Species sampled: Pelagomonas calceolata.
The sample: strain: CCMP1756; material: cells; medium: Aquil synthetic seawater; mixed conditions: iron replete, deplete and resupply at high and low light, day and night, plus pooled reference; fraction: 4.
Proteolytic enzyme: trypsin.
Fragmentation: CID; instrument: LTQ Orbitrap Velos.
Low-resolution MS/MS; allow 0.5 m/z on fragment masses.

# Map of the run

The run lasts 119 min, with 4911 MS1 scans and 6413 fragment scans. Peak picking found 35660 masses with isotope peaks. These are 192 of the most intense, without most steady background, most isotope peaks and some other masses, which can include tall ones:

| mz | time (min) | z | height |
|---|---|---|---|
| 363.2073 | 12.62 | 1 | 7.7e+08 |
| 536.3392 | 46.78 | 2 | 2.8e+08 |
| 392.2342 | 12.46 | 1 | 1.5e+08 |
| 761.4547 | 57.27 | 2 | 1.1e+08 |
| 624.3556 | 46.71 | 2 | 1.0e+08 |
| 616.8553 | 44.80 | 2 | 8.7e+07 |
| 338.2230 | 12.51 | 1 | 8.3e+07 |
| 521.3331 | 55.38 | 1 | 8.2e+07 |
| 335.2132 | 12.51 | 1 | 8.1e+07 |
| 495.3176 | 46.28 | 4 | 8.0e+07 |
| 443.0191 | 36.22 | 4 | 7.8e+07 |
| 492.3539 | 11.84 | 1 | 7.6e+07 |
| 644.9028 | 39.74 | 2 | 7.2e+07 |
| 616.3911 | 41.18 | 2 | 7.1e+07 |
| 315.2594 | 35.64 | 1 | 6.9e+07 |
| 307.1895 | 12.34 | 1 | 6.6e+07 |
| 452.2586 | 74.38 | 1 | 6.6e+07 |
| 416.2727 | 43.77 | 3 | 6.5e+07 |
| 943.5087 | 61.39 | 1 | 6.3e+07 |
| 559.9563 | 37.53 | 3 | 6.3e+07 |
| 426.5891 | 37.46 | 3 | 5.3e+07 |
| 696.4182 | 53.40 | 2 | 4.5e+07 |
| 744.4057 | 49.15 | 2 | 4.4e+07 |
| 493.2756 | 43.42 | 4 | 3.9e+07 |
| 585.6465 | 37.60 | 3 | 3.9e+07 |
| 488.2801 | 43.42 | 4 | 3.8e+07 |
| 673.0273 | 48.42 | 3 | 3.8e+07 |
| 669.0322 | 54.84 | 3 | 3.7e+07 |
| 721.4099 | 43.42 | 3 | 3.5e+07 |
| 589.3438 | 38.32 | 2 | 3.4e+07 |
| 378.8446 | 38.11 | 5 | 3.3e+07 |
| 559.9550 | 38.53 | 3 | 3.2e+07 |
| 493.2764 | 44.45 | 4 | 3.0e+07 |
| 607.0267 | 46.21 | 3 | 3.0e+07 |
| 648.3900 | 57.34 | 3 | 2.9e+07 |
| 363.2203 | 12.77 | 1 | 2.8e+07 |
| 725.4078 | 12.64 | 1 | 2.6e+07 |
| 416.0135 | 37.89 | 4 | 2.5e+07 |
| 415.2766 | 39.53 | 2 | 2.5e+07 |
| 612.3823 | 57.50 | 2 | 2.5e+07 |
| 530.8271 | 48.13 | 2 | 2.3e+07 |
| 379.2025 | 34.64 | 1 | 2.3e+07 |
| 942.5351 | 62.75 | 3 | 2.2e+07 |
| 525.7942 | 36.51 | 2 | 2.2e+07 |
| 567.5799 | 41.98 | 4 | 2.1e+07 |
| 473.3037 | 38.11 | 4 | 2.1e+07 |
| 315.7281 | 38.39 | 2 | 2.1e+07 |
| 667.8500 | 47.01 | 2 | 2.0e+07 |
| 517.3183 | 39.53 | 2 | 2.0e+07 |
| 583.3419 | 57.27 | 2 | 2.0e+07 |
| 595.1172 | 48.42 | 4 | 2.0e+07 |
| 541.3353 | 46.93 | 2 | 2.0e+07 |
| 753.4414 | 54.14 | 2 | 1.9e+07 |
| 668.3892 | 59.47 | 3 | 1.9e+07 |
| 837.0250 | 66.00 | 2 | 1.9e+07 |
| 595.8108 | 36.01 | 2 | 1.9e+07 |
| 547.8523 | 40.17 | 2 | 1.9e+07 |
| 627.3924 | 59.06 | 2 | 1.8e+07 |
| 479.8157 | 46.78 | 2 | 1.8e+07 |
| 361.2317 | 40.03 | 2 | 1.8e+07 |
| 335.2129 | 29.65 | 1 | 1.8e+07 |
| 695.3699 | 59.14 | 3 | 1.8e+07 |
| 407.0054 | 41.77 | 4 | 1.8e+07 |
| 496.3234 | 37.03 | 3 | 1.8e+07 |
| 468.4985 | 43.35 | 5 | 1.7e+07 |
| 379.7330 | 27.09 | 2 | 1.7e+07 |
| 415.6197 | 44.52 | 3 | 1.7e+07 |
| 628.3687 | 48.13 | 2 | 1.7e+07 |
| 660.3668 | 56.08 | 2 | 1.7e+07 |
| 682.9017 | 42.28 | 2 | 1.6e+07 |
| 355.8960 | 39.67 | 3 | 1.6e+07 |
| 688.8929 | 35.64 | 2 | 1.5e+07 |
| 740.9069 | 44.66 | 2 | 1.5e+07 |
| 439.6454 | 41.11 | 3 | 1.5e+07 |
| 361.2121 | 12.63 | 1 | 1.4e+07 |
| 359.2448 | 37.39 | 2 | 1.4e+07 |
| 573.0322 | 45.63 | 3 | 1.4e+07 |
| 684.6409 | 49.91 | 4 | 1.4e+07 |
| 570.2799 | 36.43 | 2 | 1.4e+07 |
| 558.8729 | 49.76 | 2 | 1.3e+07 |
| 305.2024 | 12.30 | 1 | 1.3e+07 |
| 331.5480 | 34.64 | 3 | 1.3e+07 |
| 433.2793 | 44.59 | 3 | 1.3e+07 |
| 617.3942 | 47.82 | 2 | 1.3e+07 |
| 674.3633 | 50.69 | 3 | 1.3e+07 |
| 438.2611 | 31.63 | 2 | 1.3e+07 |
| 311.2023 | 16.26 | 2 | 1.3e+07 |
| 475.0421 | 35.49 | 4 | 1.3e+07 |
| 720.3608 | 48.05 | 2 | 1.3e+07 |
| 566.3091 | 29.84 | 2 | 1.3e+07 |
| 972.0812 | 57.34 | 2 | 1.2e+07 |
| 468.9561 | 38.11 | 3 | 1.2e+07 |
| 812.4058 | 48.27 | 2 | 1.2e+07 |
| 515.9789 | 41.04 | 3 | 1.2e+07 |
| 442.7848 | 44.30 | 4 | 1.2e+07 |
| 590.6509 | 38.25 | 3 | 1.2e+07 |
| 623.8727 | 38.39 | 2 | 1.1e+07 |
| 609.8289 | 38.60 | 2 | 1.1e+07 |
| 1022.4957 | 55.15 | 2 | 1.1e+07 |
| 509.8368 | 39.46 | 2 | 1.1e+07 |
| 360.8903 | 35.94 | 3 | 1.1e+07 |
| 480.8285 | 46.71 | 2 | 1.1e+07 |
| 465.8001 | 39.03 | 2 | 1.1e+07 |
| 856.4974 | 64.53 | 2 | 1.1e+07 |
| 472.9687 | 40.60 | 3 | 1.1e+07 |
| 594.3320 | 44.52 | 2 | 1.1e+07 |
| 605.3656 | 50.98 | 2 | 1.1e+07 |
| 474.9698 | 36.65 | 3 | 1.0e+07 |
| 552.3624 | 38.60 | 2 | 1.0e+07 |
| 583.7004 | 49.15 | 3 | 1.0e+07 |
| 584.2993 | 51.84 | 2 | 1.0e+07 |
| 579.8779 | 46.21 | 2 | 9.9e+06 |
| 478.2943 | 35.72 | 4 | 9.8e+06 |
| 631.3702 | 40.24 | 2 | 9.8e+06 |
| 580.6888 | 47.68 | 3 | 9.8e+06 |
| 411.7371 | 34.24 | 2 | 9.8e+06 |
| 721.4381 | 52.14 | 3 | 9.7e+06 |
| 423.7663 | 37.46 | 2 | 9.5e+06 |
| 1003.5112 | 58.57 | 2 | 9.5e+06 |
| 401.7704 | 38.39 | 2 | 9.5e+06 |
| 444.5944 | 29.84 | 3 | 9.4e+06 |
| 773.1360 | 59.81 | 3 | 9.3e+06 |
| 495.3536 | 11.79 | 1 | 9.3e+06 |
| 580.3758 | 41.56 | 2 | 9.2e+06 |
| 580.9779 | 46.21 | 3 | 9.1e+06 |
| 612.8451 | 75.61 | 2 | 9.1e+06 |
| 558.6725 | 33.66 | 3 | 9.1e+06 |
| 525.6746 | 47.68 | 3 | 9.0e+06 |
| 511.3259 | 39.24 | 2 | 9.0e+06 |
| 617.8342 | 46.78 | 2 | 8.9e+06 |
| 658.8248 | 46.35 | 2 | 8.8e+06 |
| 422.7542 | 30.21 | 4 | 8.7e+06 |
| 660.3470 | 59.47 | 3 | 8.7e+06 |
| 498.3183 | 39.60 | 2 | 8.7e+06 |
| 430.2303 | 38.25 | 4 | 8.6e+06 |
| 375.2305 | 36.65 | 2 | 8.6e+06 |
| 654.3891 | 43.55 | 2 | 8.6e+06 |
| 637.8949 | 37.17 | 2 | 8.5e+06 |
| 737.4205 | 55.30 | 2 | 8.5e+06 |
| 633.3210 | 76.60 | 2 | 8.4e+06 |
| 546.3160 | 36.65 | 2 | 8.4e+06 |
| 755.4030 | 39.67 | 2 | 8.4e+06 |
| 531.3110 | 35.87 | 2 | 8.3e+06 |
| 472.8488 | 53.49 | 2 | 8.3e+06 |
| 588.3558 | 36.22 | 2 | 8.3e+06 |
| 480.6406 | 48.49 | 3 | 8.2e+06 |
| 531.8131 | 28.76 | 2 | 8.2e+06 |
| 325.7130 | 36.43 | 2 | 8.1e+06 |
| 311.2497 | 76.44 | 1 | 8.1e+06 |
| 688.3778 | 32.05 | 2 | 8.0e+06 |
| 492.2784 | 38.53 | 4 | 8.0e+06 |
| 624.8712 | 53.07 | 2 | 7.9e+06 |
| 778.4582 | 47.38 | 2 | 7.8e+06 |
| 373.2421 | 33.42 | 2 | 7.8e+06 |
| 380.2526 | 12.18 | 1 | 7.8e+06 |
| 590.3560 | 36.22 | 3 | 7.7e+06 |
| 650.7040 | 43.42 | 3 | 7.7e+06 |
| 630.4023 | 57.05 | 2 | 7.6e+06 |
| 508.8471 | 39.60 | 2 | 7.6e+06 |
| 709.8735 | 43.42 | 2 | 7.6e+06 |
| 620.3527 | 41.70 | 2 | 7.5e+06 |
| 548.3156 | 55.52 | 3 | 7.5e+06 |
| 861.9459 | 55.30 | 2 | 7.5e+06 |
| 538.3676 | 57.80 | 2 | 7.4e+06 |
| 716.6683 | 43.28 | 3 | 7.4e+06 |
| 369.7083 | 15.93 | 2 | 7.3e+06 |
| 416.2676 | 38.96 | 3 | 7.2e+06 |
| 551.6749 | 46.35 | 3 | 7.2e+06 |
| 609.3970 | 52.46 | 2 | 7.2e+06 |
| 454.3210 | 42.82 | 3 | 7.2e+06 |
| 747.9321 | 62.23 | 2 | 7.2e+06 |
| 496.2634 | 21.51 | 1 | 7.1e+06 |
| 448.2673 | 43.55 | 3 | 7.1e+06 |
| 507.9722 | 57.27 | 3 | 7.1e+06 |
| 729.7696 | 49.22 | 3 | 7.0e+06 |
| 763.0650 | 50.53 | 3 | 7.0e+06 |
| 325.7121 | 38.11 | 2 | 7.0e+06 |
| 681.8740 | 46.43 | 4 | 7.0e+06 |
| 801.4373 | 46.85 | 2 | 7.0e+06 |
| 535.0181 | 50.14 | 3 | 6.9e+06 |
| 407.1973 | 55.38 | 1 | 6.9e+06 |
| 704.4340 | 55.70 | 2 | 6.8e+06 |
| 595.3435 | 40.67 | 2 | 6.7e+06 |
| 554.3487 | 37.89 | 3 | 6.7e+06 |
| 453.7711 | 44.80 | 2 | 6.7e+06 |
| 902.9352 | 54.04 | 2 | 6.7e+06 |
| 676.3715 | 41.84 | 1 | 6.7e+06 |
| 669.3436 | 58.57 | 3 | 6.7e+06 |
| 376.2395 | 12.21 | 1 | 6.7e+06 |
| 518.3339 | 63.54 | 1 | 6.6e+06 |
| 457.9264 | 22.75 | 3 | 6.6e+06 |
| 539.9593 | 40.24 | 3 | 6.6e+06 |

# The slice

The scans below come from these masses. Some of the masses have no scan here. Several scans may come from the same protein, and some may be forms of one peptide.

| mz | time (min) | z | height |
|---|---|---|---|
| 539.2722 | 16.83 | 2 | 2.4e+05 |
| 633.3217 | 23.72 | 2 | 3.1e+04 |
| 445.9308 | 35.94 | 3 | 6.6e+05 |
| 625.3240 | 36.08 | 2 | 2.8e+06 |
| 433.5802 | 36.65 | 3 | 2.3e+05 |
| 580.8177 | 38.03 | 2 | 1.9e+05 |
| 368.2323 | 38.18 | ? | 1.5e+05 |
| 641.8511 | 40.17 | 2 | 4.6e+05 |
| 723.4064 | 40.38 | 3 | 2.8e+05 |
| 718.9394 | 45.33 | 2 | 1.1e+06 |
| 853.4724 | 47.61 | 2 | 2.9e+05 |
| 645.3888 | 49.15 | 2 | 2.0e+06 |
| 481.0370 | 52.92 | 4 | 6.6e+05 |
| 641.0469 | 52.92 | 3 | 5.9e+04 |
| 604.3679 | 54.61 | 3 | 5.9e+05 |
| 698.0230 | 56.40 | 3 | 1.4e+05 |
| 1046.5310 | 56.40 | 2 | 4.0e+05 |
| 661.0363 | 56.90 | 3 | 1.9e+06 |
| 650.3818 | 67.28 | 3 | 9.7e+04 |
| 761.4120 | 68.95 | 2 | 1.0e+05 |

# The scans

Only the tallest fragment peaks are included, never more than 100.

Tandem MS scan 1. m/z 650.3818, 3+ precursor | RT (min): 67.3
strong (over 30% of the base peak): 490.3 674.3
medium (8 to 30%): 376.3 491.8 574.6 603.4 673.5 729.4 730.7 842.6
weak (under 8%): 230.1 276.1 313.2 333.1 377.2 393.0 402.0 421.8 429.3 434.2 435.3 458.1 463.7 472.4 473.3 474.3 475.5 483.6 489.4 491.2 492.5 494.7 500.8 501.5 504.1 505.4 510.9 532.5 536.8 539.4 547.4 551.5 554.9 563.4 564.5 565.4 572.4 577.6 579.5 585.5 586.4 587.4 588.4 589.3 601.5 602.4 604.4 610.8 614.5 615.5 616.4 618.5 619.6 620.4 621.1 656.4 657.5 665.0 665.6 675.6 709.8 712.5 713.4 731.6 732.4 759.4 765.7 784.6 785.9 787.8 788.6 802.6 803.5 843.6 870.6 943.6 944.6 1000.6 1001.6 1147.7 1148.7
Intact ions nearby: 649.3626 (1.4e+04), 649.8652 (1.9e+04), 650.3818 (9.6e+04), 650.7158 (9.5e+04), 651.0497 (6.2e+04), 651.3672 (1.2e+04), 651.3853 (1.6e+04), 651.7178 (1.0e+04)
Proposed peptides:
  [+229.1629]-TGPMILTGFQALNK[+229.1629]: 0.99
Protein: Acetyl-CoA carboxylase (PCAL00307_LOCUS13138, A0A7S4E9A5)
Matched peaks:
y1 376.3
y1 13C 377.2
y2-NH3 473.3
y2-NH3 13C 474.3
y2 490.3
y2 13C 491.2
b8-H2O^2 491.8
b8^2 500.8
b9^2 574.6
y3-H2O 585.5
y3-NH3 586.4
y3 603.4
y3 13C 604.4
b4 616.4
y4-NH3 657.5
b11-H2O^2 665.0
b11^2 or y4 674.3
b5 729.4
b12^2 730.7
y5 802.6
y5 13C 803.5
b6 842.6
b6 13C 843.6
b7 943.6
b7 13C 944.6
b8 1000.6
b8 13C 1001.6
b9 1147.7
b9 13C 1148.7

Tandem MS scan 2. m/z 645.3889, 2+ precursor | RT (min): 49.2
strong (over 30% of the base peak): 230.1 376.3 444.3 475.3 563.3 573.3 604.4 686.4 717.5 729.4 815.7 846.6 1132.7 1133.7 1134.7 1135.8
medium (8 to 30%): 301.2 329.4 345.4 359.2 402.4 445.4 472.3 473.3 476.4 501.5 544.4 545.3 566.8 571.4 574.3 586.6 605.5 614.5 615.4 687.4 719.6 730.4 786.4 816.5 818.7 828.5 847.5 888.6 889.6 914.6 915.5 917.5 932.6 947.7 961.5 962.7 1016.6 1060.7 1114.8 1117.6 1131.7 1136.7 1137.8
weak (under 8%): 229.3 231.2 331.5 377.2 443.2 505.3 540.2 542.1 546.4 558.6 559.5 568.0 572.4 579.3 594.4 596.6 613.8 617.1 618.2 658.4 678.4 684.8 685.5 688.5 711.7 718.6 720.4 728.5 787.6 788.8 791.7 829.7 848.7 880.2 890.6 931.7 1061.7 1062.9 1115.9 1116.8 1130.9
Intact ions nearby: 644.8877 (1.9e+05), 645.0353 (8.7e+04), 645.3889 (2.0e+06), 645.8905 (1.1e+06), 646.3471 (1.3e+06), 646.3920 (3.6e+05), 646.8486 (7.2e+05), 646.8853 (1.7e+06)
Proposed peptides:
  [+229.1629]-VDEIEVK[+229.1629]: 0.99
Protein: Acetyl-CoA carboxylase (PCAL00307_LOCUS13138, A0A7S4E9A5)
Matched peaks:
a1 301.2
b1 329.4
y1-NH3 or y4^2 359.2
y1 376.3
y1 13C 377.2
b2 444.3
b2 13C 445.4
y2 475.3
y2 13C 476.4
b3 573.3
b3 13C 574.3
y3 604.4
y3 13C 605.5
a4 658.4
b4 686.4
b4 13C 687.4
y4 717.5
y4 13C 718.6
y5-H2O 828.5
y5-H2O 13C 829.7
y5 846.6
y5 13C 847.5
b6 914.6
b6 13C 915.5
y6 961.5
y6 13C 962.7

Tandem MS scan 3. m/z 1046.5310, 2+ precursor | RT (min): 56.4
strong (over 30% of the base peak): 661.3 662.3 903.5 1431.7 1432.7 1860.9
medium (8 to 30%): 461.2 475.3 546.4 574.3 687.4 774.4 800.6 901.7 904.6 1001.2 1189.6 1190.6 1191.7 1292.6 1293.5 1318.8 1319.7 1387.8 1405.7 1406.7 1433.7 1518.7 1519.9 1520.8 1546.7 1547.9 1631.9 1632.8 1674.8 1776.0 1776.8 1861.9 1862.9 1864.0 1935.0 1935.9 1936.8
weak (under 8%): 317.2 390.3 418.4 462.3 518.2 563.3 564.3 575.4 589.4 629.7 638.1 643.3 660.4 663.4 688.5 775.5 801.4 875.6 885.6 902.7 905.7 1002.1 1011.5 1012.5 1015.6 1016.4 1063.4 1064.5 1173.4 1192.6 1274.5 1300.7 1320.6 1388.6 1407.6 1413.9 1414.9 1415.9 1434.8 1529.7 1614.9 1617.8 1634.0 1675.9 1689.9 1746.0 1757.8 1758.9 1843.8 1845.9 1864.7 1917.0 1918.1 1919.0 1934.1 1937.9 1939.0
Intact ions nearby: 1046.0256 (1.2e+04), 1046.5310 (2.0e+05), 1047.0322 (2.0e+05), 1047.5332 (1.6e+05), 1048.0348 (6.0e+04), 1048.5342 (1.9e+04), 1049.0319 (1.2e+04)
Proposed peptides:
  [+229.1629]-STGADLEC[+57.0215]QTLLIGGDGR: 0.99
Protein: UTP--glucose-1-phosphate uridylyltransferase (PECAL_5P06530, A0A8J2STQ1)
Matched peaks:
b1 317.2
a2 390.3
b2 418.4
y5 461.2
y5 13C 462.3
b3 475.3
a4 518.2
b4 546.4
y6 574.3
y6 13C 575.4
b5-H2O 643.3
b5 661.3
b5 13C 662.3
y7 687.4
y7 13C 688.5
b6 774.4
b6 13C 775.5
y15-H2O^2 or y8 800.6
a7 875.6
b7-H2O 885.6
y9 901.7
y9 13C 902.7
b7 903.5
b7 13C 904.6
y10-H2O 1011.5
y10-NH3 1012.5
b8 1063.4
b8 13C 1064.5
y11 1189.6
y11 13C 1190.6
b10-H2O 1274.5
b10 1292.6
b10 13C 1293.5
y12-H2O 1300.7
y12 1318.8
y12 13C 1319.7
b11 1405.7
b11 13C 1406.7
y13 1431.7
y13 13C 1432.7
b12 1518.7
b12 13C 1519.9
y14-NH3 1529.7
y14 1546.7
y14 13C 1547.9
b13-NH3 1614.9
y15 1617.8
b13 1631.9
b13 13C 1632.8
y16 1674.8
y16 13C 1675.9
y17-H2O 1757.8
y17 1776.0
y17 13C 1776.8
b16-NH3 1843.8
b16 1860.9
b16 13C 1861.9

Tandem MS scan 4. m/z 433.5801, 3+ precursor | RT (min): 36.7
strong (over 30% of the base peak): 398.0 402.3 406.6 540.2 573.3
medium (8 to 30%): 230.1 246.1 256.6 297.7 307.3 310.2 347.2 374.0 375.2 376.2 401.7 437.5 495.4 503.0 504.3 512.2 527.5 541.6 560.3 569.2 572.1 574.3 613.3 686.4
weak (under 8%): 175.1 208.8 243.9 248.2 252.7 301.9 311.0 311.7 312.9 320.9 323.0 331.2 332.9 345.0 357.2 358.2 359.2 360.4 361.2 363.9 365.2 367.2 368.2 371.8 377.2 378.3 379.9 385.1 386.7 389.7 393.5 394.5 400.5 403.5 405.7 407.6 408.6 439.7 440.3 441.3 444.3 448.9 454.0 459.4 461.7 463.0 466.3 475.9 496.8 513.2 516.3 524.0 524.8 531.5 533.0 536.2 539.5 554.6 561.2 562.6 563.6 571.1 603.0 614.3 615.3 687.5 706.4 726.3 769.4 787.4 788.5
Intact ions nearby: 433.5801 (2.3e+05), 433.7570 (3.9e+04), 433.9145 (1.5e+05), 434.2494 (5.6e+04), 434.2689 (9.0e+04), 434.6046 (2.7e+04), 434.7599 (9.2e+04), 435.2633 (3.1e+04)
Proposed peptides:
  [+229.1629]-TIEITHEAR: 0.99
Protein: Uncharacterized protein (PECAL_2P01820, A0A8J2SIC9)
Matched peaks:
y1 175.1
y2 246.1
y4^2 256.6
y5^2 307.3
b1 331.2
y3 375.2
b2 444.3
y4 512.2
y4 13C 513.2
b7^2 527.5
b3 573.3
b3 13C 574.3
y5 613.3
y5 13C 614.3
b4 686.4
b4 13C 687.5
y6 726.3
b5 787.4

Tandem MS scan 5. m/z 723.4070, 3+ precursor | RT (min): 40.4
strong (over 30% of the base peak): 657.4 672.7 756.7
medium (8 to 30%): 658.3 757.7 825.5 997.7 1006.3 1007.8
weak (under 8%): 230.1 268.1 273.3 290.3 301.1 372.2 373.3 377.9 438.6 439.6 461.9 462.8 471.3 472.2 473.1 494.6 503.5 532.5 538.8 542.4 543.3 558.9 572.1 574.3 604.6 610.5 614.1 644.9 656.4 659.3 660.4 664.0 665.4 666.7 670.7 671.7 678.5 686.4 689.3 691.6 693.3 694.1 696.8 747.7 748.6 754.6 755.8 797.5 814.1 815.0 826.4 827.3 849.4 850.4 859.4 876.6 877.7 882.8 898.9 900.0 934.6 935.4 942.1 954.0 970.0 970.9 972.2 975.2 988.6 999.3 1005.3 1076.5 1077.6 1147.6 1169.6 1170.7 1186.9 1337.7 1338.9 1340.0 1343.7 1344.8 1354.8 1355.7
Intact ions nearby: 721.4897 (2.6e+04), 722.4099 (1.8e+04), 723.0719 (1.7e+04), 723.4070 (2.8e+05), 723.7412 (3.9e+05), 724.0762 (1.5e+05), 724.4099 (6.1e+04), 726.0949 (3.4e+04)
Proposed peptides:
  [+229.1629]-AAVADPAPVAAETK[+229.1629]QDR: 0.99
Protein: Acetyl-CoA carboxylase (PCAL00307_LOCUS13138, A0A7S4E9A5)
Matched peaks:
b1 301.1
b2 372.2
b2 13C 373.3
b3 471.3
b3 13C 472.2
b4 542.4
b4 13C 543.3
y8^2 574.3
b5 657.4
b5 13C 658.3
y10^2 672.7
y12^2 756.7
b7 825.5
b7 13C 826.4
y14^2 849.4
y5 876.6
y15^2 898.9
y16^2 934.6
b16^2 997.7
y7 1076.5
y7 13C 1077.6
y8 1147.6

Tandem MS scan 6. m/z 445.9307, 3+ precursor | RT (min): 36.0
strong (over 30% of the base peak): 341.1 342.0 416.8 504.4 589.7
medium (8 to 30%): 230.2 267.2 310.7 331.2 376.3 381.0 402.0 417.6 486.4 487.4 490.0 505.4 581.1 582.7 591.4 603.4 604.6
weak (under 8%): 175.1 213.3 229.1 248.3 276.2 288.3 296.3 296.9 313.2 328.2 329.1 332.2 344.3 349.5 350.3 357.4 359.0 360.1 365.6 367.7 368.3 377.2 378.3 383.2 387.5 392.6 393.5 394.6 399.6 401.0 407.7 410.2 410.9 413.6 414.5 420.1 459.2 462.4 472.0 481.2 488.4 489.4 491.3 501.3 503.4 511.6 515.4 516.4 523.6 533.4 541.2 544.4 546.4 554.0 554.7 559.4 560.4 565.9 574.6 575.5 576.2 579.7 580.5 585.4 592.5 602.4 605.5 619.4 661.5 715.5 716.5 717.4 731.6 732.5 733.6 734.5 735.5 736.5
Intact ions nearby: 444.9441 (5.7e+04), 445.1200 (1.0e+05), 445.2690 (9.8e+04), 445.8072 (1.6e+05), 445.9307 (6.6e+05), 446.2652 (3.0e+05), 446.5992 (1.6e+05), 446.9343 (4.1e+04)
Proposed peptides:
  [+229.1629]-FRSPDQK[+229.1629]: 0.99
Protein: Acetyl-CoA carboxylase (PCAL00307_LOCUS13138, A0A7S4E9A5)
Matched peaks:
b2^2 267.2
y1 376.3
b5^2 416.8
y2-H2O 486.4
y2-NH3 487.4
y2-NH3 13C 488.4
y2 504.4
b2 533.4
b3-NH3 603.4
y3 619.4

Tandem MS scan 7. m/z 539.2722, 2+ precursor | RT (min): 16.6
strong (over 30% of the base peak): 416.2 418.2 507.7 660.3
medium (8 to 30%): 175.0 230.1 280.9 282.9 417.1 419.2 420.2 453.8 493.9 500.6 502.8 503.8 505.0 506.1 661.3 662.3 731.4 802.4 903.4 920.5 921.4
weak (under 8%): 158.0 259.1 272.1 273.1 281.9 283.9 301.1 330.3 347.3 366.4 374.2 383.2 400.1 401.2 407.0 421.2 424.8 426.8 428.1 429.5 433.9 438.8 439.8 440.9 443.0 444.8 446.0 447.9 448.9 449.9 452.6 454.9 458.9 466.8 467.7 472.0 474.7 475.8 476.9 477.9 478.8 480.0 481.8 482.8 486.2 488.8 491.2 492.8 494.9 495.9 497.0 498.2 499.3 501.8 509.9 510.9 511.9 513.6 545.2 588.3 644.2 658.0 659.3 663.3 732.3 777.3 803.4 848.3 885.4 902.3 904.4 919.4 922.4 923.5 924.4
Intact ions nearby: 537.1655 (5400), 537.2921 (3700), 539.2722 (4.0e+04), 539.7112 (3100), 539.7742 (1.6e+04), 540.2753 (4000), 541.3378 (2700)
Proposed peptides:
  [+229.1629]-ADEDAATR: 0.99
Protein: Acetyl-CoA carboxylase (PCAL00307_LOCUS13138, A0A7S4E9A5)
Matched peaks:
b1 301.1
y3 347.3
y4-NH3 401.2
b2 416.2
b2 13C 417.1
y4 418.2
y4 13C 419.2
b3 545.2
b4 660.3
b4 13C 661.3
y6 662.3
y6 13C 663.3
b5 731.4
b5 13C 732.3
y7 777.3
b6 802.4
b6 13C 803.4
b7-H2O 885.4
b7 903.4
b7 13C 904.4

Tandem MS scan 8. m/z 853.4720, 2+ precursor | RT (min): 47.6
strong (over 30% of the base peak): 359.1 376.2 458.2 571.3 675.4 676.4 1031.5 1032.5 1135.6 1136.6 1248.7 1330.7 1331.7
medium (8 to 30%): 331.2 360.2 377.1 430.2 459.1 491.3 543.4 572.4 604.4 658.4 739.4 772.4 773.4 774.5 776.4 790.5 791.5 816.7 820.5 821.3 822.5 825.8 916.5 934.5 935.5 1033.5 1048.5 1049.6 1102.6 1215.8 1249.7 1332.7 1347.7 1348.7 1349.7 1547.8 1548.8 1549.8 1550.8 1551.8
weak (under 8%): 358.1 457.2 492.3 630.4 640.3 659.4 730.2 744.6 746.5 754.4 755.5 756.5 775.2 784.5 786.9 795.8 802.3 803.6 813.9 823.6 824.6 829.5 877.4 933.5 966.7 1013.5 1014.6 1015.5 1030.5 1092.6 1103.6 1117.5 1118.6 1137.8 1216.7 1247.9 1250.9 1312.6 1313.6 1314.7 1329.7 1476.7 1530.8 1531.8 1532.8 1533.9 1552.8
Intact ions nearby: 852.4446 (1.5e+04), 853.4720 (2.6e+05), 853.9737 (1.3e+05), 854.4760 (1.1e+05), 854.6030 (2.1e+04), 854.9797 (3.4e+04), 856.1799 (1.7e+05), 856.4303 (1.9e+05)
Proposed peptides:
  [+229.1629]-EVISNGSDALDK[+229.1629]: 0.99
Protein: Histidine kinase/HSP90-like ATPase domain-containing protein (PECAL_1P33710, A0A8J2SFG5)
Matched peaks:
a1 331.2
b1 359.1
b1 13C 360.2
y1 376.2
y1 13C 377.1
a2 430.2
b2 458.2
b2 13C 459.1
y2 491.3
y2 13C 492.3
a3 543.4
b3 571.3
b3 13C 572.4
y3 604.4
a4 630.4
b4-H2O 640.3
b4 658.4
b4 13C 659.4
y4 675.4
y4 13C 676.4
a5 744.6
b5-H2O 754.4
b5 772.4
y5 790.5
y5 13C 791.5
b6 829.5
b7 916.5
y7 934.5
y7 13C 935.5
b8-H2O 1013.5
b8-NH3 1014.6
y8-H2O 1030.5
b8 1031.5
b8 13C 1032.5
y8 1048.5
y8 13C 1049.6
b9 1102.6
b9 13C 1103.6
y9-H2O 1117.5
y9 1135.6
y9 13C 1136.6
y10 1248.7
y10 13C 1249.7
b11-H2O 1312.6
b11-NH3 1313.6
b11-NH3 13C 1314.7
y11-H2O 1329.7
b11 1330.7
b11 13C 1331.7
y11 1347.7
y11 13C 1348.7

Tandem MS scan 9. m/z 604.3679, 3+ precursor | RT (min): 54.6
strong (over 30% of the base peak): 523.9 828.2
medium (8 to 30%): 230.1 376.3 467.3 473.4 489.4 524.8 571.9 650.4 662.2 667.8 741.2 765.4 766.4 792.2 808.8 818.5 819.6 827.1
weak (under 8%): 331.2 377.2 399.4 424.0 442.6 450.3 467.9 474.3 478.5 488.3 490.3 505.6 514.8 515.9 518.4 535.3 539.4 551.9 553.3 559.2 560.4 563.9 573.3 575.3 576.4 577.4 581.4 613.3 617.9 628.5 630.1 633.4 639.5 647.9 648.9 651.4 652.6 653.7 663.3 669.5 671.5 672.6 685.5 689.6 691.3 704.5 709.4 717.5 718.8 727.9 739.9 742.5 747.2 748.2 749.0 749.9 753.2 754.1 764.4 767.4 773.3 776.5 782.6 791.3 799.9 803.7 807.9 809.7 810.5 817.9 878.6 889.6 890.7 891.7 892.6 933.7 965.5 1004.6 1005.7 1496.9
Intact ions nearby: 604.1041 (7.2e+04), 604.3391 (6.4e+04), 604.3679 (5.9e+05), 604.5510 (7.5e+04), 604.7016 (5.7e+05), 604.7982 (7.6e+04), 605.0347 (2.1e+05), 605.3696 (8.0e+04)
Proposed peptides:
  [+229.1629]-TFGDDISK[+229.1629]LK[+229.1629]: 0.99
Protein: Plastid lipid-associated protein/fibrillin conserved domain-containing protein (PECAL_5P18780, A0A8J2X3D5)
Matched peaks:
b1 331.2
y1 376.3
y1 13C 377.2
y3^2 424.0
a2 450.3
y4^2 467.3
y2 489.4
y2 13C 490.3
y5^2 523.9
b3 535.3
y6^2 581.4
b4 650.4
b4 13C 651.4
b8^2 662.2
y8^2 667.8
y9^2 741.2
b5 765.4
b5 13C 766.4
b7 965.5

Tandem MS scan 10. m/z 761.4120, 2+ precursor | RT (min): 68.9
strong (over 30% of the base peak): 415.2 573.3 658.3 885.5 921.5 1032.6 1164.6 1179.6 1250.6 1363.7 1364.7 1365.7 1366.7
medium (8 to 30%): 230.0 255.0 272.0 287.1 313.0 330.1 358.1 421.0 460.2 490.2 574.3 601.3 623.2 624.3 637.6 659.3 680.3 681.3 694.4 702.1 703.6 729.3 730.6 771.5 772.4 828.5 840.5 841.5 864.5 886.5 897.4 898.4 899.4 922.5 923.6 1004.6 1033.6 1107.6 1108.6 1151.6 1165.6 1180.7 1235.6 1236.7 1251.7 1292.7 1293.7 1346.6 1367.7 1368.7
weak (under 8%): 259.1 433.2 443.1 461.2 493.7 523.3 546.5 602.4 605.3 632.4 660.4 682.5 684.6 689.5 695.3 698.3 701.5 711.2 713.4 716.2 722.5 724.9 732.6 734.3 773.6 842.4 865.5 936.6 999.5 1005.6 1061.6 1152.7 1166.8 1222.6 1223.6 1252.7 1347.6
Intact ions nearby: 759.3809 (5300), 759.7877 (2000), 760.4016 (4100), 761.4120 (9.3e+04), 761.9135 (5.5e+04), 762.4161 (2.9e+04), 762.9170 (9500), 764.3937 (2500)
Proposed peptides:
  [+229.1629]-GAGWGLGGFFAPR: 0.99
Protein: WW domain-containing protein (PCAL00307_LOCUS9830, A0A7S4E7G2)
Matched peaks:
a1 259.1
b1 287.1
b2 358.1
b3 415.2
y4 490.2
a4 573.3
b4 601.3
b4 13C 602.4
b5 658.3
b5 13C 659.3
y6 694.4
y6 13C 695.3
y7-NH3 734.3
b6 771.5
b6 13C 772.4
b7 828.5
y8 864.5
y8 13C 865.5
b8 885.5
b8 13C 886.5
y9 921.5
y9 13C 922.5
a9 1004.6
b9 1032.6
b9 13C 1033.6
y10 1107.6
y10 13C 1108.6
a10 1151.6
y11 1164.6
y11 13C 1165.6
b10 1179.6
b10 13C 1180.7
a11 1222.6
y12 1235.6
y12 13C 1236.7
b11 1250.6
b11 13C 1251.7

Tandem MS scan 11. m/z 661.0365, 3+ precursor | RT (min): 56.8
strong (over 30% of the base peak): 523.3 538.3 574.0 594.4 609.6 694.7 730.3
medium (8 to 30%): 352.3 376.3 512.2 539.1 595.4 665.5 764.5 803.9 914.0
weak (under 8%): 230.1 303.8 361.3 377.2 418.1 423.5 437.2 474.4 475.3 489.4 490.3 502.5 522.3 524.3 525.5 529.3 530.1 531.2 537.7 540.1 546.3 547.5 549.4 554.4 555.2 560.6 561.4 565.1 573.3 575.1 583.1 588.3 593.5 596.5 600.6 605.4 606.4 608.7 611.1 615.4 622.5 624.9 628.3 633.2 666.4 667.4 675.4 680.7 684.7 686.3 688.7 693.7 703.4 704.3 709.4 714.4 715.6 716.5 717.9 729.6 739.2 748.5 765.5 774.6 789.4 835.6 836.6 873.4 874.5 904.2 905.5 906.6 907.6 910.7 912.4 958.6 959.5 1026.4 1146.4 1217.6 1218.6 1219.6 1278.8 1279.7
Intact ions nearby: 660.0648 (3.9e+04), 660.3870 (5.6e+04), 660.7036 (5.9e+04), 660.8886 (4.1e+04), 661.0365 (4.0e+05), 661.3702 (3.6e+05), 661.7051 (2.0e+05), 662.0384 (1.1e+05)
Proposed peptides:
  [+229.1629]-MRADGLSDAAVAAFK[+229.1629]: 0.99
Protein: UTP--glucose-1-phosphate uridylyltransferase (PECAL_5P06530, A0A8J2STQ1)
Matched peaks:
b4^2 352.3
y1 376.3
y1 13C 377.2
a2 489.4
y2 523.3
y2 13C 524.3
b8-H2O^2 529.3
b8^2 538.3
b9^2 574.0
y3 594.4
b10^2 609.6
y4 665.5
y4 13C 666.4
b12^2 694.7
b4 703.4
b13^2 730.3
y5 764.5
y5 13C 765.5
b14^2 803.9
y6 835.6
y6 13C 836.6
y7 906.6
y7 13C 907.6
b9 1146.4
b10 1217.6
b10 13C 1218.6

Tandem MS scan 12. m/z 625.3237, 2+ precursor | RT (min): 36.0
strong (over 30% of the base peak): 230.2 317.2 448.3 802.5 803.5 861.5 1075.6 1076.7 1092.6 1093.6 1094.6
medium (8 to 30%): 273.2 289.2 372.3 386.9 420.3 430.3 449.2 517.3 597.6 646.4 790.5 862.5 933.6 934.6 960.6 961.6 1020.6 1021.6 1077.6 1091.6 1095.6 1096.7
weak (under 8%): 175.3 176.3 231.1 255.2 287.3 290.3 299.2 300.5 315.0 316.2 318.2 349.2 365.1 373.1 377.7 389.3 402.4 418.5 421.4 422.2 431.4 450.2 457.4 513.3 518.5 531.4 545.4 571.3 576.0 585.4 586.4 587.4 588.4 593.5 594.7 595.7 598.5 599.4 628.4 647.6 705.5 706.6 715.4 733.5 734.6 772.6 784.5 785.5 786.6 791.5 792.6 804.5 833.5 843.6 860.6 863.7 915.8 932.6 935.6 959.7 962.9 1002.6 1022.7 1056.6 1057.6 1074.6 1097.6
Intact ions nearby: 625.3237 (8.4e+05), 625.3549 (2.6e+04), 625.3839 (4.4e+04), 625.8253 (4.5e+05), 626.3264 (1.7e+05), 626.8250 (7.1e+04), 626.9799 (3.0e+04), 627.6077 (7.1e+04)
Proposed peptides:
  [+229.1629]-SMPTSGAVDR: 0.99
Protein: UTP--glucose-1-phosphate uridylyltransferase (PECAL_5P06530, A0A8J2STQ1)
Matched peaks:
y1 175.3
y2-NH3 273.2
a1 289.2
b1 317.2
y3-NH3 372.3
y3-NH3 13C 373.1
y3 389.3
a2 420.3
b2-H2O 430.3
b2 448.3
b2 13C 449.2
y5 or a3 517.3
b3 545.4
y6-H2O 586.4
b4-H2O 628.4
b4 646.4
b5-H2O 715.4
b5 733.5
y8-H2O 784.5
b6 790.5
b6 13C 791.5
y8 802.5
y8 13C 803.5
a7 833.5
b7-H2O 843.6
b7 861.5
b7 13C 862.5
a8 932.6
y9 933.6
y9 13C 934.6
b8 960.6
b8 13C 961.6
b9-H2O 1057.6
b9 1075.6
b9 13C 1076.7

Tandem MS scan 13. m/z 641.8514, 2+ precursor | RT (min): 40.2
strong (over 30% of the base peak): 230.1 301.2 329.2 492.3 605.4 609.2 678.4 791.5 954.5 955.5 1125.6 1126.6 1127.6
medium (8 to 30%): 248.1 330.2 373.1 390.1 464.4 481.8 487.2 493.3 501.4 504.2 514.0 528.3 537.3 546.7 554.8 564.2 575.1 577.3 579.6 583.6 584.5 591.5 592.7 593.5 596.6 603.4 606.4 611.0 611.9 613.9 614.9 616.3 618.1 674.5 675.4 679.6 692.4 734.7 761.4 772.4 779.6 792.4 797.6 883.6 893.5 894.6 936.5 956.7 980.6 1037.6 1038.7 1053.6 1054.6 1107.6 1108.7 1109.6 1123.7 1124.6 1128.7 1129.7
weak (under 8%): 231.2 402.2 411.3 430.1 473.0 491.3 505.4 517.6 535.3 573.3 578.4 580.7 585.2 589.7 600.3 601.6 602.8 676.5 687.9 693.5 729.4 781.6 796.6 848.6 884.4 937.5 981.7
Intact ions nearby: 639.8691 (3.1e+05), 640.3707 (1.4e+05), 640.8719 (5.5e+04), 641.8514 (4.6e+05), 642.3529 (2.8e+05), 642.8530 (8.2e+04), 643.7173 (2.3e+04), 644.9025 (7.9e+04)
Proposed peptides:
  [+229.1629]-VYLSSNSGAR: 0.99
Protein: Acetyl-CoA carboxylase (PCAL00307_LOCUS13138, A0A7S4E9A5)
Matched peaks:
a1 301.2
b1 329.2
y4 390.1
a2 464.4
b2 492.3
b2 13C 493.3
y5 504.2
y6-H2O 573.3
b3 605.4
b3 13C 606.4
b4-H2O 674.5
y7 678.4
b4 692.4
b4 13C 693.5
b5-H2O 761.4
b5 779.6
y8 791.5
y8 13C 792.4
b6 893.5
b6 13C 894.6
y9-H2O 936.5
y9 954.5
y9 13C 955.5
b7 980.6
b7 13C 981.7
b8 1037.6
b9 1108.7
b9 13C 1109.6

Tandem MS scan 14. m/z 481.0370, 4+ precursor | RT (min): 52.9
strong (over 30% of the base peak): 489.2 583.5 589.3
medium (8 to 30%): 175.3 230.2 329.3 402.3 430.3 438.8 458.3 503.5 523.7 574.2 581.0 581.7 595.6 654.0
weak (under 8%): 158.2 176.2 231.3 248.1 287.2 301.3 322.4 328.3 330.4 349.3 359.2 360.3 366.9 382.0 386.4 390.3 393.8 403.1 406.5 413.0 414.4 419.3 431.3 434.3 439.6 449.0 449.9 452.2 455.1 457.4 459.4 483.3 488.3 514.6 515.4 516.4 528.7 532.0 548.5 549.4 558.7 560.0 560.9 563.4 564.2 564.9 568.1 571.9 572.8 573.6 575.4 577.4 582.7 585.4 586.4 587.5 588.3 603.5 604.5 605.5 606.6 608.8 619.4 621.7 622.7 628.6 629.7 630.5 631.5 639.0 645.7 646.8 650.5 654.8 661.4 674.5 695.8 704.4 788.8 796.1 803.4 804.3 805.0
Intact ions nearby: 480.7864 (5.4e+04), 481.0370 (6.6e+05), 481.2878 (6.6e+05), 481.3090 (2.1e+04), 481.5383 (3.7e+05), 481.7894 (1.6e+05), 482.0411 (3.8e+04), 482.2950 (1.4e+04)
Proposed peptides:
  [+229.1629]-VEFRDEIASLK[+229.1629]R: 0.99
Protein: SLC41A/MgtE integral membrane domain-containing protein (PECAL_1P23370, A0A8J2WXT0)
Matched peaks:
y1 175.3
a1 301.3
b1 329.3
y5^2 402.3
a2 430.3
b5^2 438.8
b2 458.3
b2 13C 459.4
b6^2 503.5
y7^2 523.7
y8^2 581.0
b11^3 583.5
b8^2 595.6

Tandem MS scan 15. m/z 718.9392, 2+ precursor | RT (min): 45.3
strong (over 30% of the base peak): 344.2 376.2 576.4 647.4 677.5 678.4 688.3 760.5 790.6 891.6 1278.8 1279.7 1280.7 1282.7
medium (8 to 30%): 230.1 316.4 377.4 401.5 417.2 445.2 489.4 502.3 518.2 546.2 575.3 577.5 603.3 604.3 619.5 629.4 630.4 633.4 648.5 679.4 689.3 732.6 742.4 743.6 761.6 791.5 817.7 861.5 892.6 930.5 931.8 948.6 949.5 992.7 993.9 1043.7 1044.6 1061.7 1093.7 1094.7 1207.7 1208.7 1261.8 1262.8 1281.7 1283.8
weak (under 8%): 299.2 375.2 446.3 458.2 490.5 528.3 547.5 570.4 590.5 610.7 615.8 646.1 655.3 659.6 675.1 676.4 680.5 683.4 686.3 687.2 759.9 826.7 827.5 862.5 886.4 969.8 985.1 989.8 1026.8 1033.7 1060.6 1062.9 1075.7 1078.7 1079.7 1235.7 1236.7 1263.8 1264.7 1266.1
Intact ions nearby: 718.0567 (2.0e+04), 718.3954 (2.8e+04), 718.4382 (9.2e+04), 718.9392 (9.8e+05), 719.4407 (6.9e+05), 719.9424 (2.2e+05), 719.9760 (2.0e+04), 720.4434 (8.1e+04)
Proposed peptides:
  [+229.1629]-NTTTITSIK[+229.1629]: 0.99
Protein: UTP--glucose-1-phosphate uridylyltransferase (PECAL_5P06530, A0A8J2STQ1)
Matched peaks:
b1 344.2
y1 376.2
y1 13C 377.4
a2 417.2
b2 445.2
y2 489.4
y2 13C 490.5
b3-H2O 528.3
b3 546.2
y3 576.4
y3 13C 577.5
b4-H2O 629.4
b4-H2O 13C 630.4
b4 647.4
b4 13C 648.5
y4 677.5
y4 13C 678.4
b5-H2O 742.4
b5 760.5
b5 13C 761.6
y5 790.6
y5 13C 791.5
b6 861.5
b6 13C 862.5
y6 891.6
y6 13C 892.6
b7-H2O 930.5
b7 948.6
b7 13C 949.5
y7 992.7
a8 1033.7
b8-H2O 1043.7
b8 1061.7
b8 13C 1062.9
y8-H2O 1075.7
y8 1093.7
y8 13C 1094.7

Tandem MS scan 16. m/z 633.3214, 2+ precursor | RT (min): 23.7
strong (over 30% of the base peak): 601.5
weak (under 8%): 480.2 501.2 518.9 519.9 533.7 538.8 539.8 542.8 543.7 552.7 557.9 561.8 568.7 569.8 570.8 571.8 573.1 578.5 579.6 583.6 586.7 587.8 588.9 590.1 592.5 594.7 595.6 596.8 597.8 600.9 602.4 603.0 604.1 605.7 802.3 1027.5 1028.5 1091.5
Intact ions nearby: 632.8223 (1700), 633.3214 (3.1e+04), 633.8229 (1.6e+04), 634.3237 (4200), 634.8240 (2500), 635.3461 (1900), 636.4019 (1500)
Proposed peptides:
  [+229.1629]-SM[+15.9949]PTSGAVDR: 0.90
Protein: UTP--glucose-1-phosphate uridylyltransferase (PECAL_5P06530, A0A8J2STQ1)
Matched peaks:
y6 604.1
y8 802.3

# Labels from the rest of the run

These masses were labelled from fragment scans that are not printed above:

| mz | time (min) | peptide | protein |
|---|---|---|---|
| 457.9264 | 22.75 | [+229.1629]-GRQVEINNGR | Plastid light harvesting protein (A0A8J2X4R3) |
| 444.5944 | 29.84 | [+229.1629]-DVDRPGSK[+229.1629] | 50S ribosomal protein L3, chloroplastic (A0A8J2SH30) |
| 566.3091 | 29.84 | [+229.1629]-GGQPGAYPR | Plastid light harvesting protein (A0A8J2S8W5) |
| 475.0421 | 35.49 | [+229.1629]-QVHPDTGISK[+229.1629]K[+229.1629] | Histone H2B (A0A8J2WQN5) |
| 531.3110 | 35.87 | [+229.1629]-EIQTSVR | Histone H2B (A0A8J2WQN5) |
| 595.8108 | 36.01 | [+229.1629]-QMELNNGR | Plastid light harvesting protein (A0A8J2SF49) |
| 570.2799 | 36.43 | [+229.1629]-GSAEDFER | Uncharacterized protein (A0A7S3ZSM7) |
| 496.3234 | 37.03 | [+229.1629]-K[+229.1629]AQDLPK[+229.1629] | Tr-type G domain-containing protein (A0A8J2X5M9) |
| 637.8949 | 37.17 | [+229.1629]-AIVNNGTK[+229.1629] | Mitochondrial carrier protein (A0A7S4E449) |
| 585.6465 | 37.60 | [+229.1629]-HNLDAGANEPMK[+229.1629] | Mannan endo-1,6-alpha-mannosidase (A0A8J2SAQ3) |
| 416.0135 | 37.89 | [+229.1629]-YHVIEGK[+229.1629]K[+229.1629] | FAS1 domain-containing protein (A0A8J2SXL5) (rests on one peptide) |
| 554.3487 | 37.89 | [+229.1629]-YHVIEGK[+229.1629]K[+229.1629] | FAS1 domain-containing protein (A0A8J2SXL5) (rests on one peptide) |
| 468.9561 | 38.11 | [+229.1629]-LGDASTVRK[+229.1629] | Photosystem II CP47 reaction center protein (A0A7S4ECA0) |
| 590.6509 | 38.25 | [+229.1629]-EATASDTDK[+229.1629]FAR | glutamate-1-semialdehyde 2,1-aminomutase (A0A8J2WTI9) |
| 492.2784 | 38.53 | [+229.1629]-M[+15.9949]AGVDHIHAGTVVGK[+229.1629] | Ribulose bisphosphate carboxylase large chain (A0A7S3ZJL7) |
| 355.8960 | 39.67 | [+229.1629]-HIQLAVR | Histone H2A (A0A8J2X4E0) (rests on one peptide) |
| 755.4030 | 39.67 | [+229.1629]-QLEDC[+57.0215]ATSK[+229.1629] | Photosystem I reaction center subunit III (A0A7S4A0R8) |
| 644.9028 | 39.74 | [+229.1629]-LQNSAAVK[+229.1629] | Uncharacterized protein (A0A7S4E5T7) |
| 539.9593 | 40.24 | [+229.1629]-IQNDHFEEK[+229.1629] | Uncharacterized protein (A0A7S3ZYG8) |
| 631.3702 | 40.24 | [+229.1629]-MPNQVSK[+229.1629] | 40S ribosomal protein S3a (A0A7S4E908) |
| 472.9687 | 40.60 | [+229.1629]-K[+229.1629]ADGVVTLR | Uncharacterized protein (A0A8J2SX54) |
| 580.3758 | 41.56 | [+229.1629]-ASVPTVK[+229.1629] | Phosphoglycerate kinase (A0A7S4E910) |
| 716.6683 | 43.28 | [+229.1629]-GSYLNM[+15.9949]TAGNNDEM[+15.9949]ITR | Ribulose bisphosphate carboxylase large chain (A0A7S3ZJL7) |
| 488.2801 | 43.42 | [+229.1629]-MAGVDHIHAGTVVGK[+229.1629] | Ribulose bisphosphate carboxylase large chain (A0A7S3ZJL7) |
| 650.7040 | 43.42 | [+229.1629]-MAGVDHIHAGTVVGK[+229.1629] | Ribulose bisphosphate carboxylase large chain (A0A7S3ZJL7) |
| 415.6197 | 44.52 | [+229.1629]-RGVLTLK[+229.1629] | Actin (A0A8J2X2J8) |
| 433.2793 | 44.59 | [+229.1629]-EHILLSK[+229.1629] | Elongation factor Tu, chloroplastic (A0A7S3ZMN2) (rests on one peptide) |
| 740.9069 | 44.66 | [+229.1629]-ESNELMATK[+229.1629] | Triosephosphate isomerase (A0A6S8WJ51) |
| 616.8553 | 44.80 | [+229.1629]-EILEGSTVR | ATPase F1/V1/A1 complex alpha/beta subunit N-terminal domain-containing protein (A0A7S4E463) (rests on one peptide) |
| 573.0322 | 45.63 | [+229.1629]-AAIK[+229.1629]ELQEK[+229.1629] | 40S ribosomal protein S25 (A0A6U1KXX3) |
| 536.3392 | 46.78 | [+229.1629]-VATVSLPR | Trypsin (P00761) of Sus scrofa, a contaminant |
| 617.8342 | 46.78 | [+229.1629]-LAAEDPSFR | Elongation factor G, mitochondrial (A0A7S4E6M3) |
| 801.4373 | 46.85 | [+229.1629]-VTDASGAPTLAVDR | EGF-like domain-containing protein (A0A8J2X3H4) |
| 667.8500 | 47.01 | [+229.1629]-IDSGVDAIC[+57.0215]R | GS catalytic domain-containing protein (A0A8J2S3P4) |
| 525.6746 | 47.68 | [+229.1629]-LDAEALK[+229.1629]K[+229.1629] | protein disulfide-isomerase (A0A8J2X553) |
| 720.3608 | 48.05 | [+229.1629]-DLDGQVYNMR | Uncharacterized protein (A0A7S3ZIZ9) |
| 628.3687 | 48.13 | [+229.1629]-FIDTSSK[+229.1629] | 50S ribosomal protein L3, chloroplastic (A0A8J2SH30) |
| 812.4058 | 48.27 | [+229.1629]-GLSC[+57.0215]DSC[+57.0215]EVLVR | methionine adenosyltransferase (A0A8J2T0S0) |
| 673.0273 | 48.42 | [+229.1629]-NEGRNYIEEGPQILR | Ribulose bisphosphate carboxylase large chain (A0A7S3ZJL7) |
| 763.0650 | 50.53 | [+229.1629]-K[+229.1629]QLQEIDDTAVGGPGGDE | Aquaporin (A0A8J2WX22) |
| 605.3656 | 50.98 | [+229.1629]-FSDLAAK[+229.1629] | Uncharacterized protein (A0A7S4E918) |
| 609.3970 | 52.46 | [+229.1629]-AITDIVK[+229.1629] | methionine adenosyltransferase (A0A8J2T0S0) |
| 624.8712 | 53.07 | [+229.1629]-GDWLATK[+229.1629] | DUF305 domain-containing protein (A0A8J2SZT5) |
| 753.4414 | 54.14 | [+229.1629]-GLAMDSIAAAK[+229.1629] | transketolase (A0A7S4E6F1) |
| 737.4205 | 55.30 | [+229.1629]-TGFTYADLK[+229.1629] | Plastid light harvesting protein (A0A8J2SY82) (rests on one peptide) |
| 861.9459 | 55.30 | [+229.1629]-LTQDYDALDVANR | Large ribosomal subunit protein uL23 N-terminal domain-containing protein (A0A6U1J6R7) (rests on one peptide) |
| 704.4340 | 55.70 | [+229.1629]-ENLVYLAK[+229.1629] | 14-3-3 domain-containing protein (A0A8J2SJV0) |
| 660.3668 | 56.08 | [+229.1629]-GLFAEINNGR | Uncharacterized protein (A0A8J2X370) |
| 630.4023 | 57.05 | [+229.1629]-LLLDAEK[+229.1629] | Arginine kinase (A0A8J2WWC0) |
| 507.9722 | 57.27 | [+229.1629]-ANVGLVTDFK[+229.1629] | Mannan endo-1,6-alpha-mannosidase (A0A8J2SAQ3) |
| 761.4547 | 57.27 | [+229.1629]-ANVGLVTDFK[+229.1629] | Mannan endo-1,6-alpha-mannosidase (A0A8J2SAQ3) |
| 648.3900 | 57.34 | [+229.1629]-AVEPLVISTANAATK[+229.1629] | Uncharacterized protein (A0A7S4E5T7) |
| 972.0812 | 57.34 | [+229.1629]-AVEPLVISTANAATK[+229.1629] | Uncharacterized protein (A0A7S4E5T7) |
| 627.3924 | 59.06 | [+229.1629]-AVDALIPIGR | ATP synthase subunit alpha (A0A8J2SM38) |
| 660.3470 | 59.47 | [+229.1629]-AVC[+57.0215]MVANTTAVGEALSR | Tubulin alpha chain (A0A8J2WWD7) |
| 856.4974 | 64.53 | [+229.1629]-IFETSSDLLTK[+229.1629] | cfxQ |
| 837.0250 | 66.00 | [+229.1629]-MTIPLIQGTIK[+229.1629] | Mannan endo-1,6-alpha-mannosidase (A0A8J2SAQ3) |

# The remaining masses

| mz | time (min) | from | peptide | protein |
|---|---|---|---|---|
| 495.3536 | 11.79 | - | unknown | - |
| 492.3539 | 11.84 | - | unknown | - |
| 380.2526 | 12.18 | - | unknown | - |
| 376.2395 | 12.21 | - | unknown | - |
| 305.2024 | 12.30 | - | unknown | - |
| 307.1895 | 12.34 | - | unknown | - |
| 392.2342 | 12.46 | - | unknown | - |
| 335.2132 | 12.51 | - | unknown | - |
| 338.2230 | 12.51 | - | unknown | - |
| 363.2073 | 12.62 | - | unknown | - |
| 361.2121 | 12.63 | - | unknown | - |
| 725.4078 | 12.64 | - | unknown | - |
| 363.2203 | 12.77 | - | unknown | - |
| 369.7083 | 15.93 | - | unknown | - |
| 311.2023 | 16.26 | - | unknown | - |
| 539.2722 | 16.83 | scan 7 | [+229.1629]-ADEDAATR | Acetyl-CoA carboxylase (A0A7S4E9A5) |
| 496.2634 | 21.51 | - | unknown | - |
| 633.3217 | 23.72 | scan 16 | [+229.1629]-SM[+15.9949]PTSGAVDR | UTP--glucose-1-phosphate uridylyltransferase (A0A8J2STQ1) |
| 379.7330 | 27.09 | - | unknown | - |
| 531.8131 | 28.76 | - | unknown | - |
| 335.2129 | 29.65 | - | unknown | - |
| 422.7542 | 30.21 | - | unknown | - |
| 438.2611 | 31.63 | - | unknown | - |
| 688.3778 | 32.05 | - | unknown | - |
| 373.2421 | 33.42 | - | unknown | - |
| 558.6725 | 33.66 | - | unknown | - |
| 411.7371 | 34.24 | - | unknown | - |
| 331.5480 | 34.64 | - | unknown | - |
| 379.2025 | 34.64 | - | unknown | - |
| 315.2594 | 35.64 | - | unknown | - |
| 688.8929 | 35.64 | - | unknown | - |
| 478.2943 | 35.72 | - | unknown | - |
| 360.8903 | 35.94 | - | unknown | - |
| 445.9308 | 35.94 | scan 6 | [+229.1629]-FRSPDQK[+229.1629] | Acetyl-CoA carboxylase (A0A7S4E9A5) |
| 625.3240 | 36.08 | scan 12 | [+229.1629]-SMPTSGAVDR | UTP--glucose-1-phosphate uridylyltransferase (A0A8J2STQ1) |
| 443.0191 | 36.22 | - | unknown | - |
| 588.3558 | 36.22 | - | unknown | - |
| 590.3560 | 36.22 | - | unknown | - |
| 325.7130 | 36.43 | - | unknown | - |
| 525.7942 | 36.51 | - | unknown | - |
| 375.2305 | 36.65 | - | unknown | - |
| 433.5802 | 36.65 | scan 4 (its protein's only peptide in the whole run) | [+229.1629]-TIEITHEAR | Uncharacterized protein (A0A8J2SIC9) (rests on one peptide) |
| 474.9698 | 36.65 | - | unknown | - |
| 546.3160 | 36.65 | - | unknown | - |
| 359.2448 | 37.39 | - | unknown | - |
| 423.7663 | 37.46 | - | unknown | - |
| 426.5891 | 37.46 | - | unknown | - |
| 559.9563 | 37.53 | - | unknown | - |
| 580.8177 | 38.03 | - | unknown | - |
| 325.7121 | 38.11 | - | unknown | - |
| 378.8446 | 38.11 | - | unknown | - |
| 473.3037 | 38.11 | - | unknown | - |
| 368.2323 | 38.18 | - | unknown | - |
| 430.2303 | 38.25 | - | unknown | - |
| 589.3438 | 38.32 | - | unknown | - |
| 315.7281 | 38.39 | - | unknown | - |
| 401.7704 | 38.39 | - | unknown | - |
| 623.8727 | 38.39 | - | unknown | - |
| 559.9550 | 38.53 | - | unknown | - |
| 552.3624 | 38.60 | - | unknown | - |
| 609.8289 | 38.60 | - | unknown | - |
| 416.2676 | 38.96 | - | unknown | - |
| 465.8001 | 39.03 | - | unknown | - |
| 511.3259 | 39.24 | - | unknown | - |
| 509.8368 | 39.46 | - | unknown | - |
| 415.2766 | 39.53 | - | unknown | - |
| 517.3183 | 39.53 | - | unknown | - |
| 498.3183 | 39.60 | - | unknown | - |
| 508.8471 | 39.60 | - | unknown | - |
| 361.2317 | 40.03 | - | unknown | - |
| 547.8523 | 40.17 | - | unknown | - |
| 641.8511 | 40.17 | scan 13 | [+229.1629]-VYLSSNSGAR | Acetyl-CoA carboxylase (A0A7S4E9A5) |
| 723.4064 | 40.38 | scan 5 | [+229.1629]-AAVADPAPVAAETK[+229.1629]QDR | Acetyl-CoA carboxylase (A0A7S4E9A5) |
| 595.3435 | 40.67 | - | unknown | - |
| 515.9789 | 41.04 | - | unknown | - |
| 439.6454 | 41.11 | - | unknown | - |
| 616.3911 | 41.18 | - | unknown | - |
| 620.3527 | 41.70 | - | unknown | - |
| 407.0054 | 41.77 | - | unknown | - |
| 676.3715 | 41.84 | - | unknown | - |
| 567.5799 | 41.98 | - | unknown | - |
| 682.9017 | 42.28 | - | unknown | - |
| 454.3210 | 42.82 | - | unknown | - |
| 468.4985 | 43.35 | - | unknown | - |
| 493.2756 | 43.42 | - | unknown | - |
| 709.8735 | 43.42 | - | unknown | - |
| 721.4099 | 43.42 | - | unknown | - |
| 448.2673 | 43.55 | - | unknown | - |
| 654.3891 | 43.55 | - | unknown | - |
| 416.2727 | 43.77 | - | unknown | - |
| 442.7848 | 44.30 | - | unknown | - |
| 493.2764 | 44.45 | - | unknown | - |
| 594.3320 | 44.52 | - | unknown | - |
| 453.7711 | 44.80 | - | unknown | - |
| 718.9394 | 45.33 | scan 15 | [+229.1629]-NTTTITSIK[+229.1629] | UTP--glucose-1-phosphate uridylyltransferase (A0A8J2STQ1) |
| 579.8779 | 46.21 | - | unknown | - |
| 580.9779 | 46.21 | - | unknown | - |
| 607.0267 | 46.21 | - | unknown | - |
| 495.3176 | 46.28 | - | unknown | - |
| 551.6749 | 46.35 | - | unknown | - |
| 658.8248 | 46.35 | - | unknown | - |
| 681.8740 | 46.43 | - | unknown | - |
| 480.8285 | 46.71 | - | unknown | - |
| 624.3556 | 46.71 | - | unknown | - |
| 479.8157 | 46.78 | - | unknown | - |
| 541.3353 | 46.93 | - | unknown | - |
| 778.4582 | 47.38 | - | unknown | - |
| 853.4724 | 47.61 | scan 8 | [+229.1629]-EVISNGSDALDK[+229.1629] | Histidine kinase/HSP90-like ATPase domain-containing protein (A0A8J2SFG5) |
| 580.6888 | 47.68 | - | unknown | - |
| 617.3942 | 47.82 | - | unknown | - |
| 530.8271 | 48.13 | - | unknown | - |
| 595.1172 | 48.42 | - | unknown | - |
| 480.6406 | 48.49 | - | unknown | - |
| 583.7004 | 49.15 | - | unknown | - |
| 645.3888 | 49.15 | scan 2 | [+229.1629]-VDEIEVK[+229.1629] | Acetyl-CoA carboxylase (A0A7S4E9A5) |
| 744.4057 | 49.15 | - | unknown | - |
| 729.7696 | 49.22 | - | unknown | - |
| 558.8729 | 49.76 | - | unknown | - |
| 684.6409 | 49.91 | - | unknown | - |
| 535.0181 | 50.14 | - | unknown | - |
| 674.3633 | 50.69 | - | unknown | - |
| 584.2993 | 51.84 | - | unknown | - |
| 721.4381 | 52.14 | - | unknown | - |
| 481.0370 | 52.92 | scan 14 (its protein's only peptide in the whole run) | [+229.1629]-VEFRDEIASLK[+229.1629]R | SLC41A/MgtE integral membrane domain-containing protein (A0A8J2WXT0) (rests on one peptide) |
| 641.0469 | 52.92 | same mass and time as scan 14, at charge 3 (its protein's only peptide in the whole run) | [+229.1629]-VEFRDEIASLK[+229.1629]R | SLC41A/MgtE integral membrane domain-containing protein (A0A8J2WXT0) (rests on one peptide) |
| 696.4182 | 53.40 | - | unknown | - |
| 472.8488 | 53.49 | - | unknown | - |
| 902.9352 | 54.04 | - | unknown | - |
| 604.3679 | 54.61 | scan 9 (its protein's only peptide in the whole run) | [+229.1629]-TFGDDISK[+229.1629]LK[+229.1629] | Plastid lipid-associated protein/fibrillin conserved domain-containing protein (A0A8J2X3D5) (rests on one peptide) |
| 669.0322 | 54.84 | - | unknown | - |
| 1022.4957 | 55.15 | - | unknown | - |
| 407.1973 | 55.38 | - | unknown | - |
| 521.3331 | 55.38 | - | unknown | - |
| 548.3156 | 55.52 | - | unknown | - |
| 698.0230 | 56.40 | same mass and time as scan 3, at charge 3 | [+229.1629]-STGADLEC[+57.0215]QTLLIGGDGR | UTP--glucose-1-phosphate uridylyltransferase (A0A8J2STQ1) |
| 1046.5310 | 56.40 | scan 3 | [+229.1629]-STGADLEC[+57.0215]QTLLIGGDGR | UTP--glucose-1-phosphate uridylyltransferase (A0A8J2STQ1) |
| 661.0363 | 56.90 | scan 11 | [+229.1629]-MRADGLSDAAVAAFK[+229.1629] | UTP--glucose-1-phosphate uridylyltransferase (A0A8J2STQ1) |
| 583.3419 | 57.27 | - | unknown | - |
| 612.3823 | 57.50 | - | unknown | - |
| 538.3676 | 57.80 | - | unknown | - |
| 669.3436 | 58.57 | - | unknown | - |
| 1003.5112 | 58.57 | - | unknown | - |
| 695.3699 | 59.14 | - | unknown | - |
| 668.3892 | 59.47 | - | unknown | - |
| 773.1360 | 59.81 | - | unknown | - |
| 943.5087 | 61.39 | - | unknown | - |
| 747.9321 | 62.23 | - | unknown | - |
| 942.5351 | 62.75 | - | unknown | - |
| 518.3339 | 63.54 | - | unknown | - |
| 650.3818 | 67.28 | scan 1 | [+229.1629]-TGPMILTGFQALNK[+229.1629] | Acetyl-CoA carboxylase (A0A7S4E9A5) |
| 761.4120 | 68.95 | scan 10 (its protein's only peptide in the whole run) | [+229.1629]-GAGWGLGGFFAPR | WW domain-containing protein (A0A7S4E7G2) (rests on one peptide) |
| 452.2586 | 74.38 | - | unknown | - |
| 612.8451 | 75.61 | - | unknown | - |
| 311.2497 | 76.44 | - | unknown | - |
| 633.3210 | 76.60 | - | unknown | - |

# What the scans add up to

- Scans 1, 2, 5, 6, 7 and 13: 6 peptides of Acetyl-CoA carboxylase (PCAL00307_LOCUS13138, A0A7S4E9A5). These scans cover residues 48-64, 951-958, 1406-1412, 1613-1622, 1742-1755 and 2023-2029 of its 2193 residues.
- Scans 3, 11, 12, 15 and 16: 4 peptides of UTP--glucose-1-phosphate uridylyltransferase (PECAL_5P06530, A0A8J2STQ1). These scans cover residues 12-26, 518-535, 626-634 and 821-830 of its 1057 residues.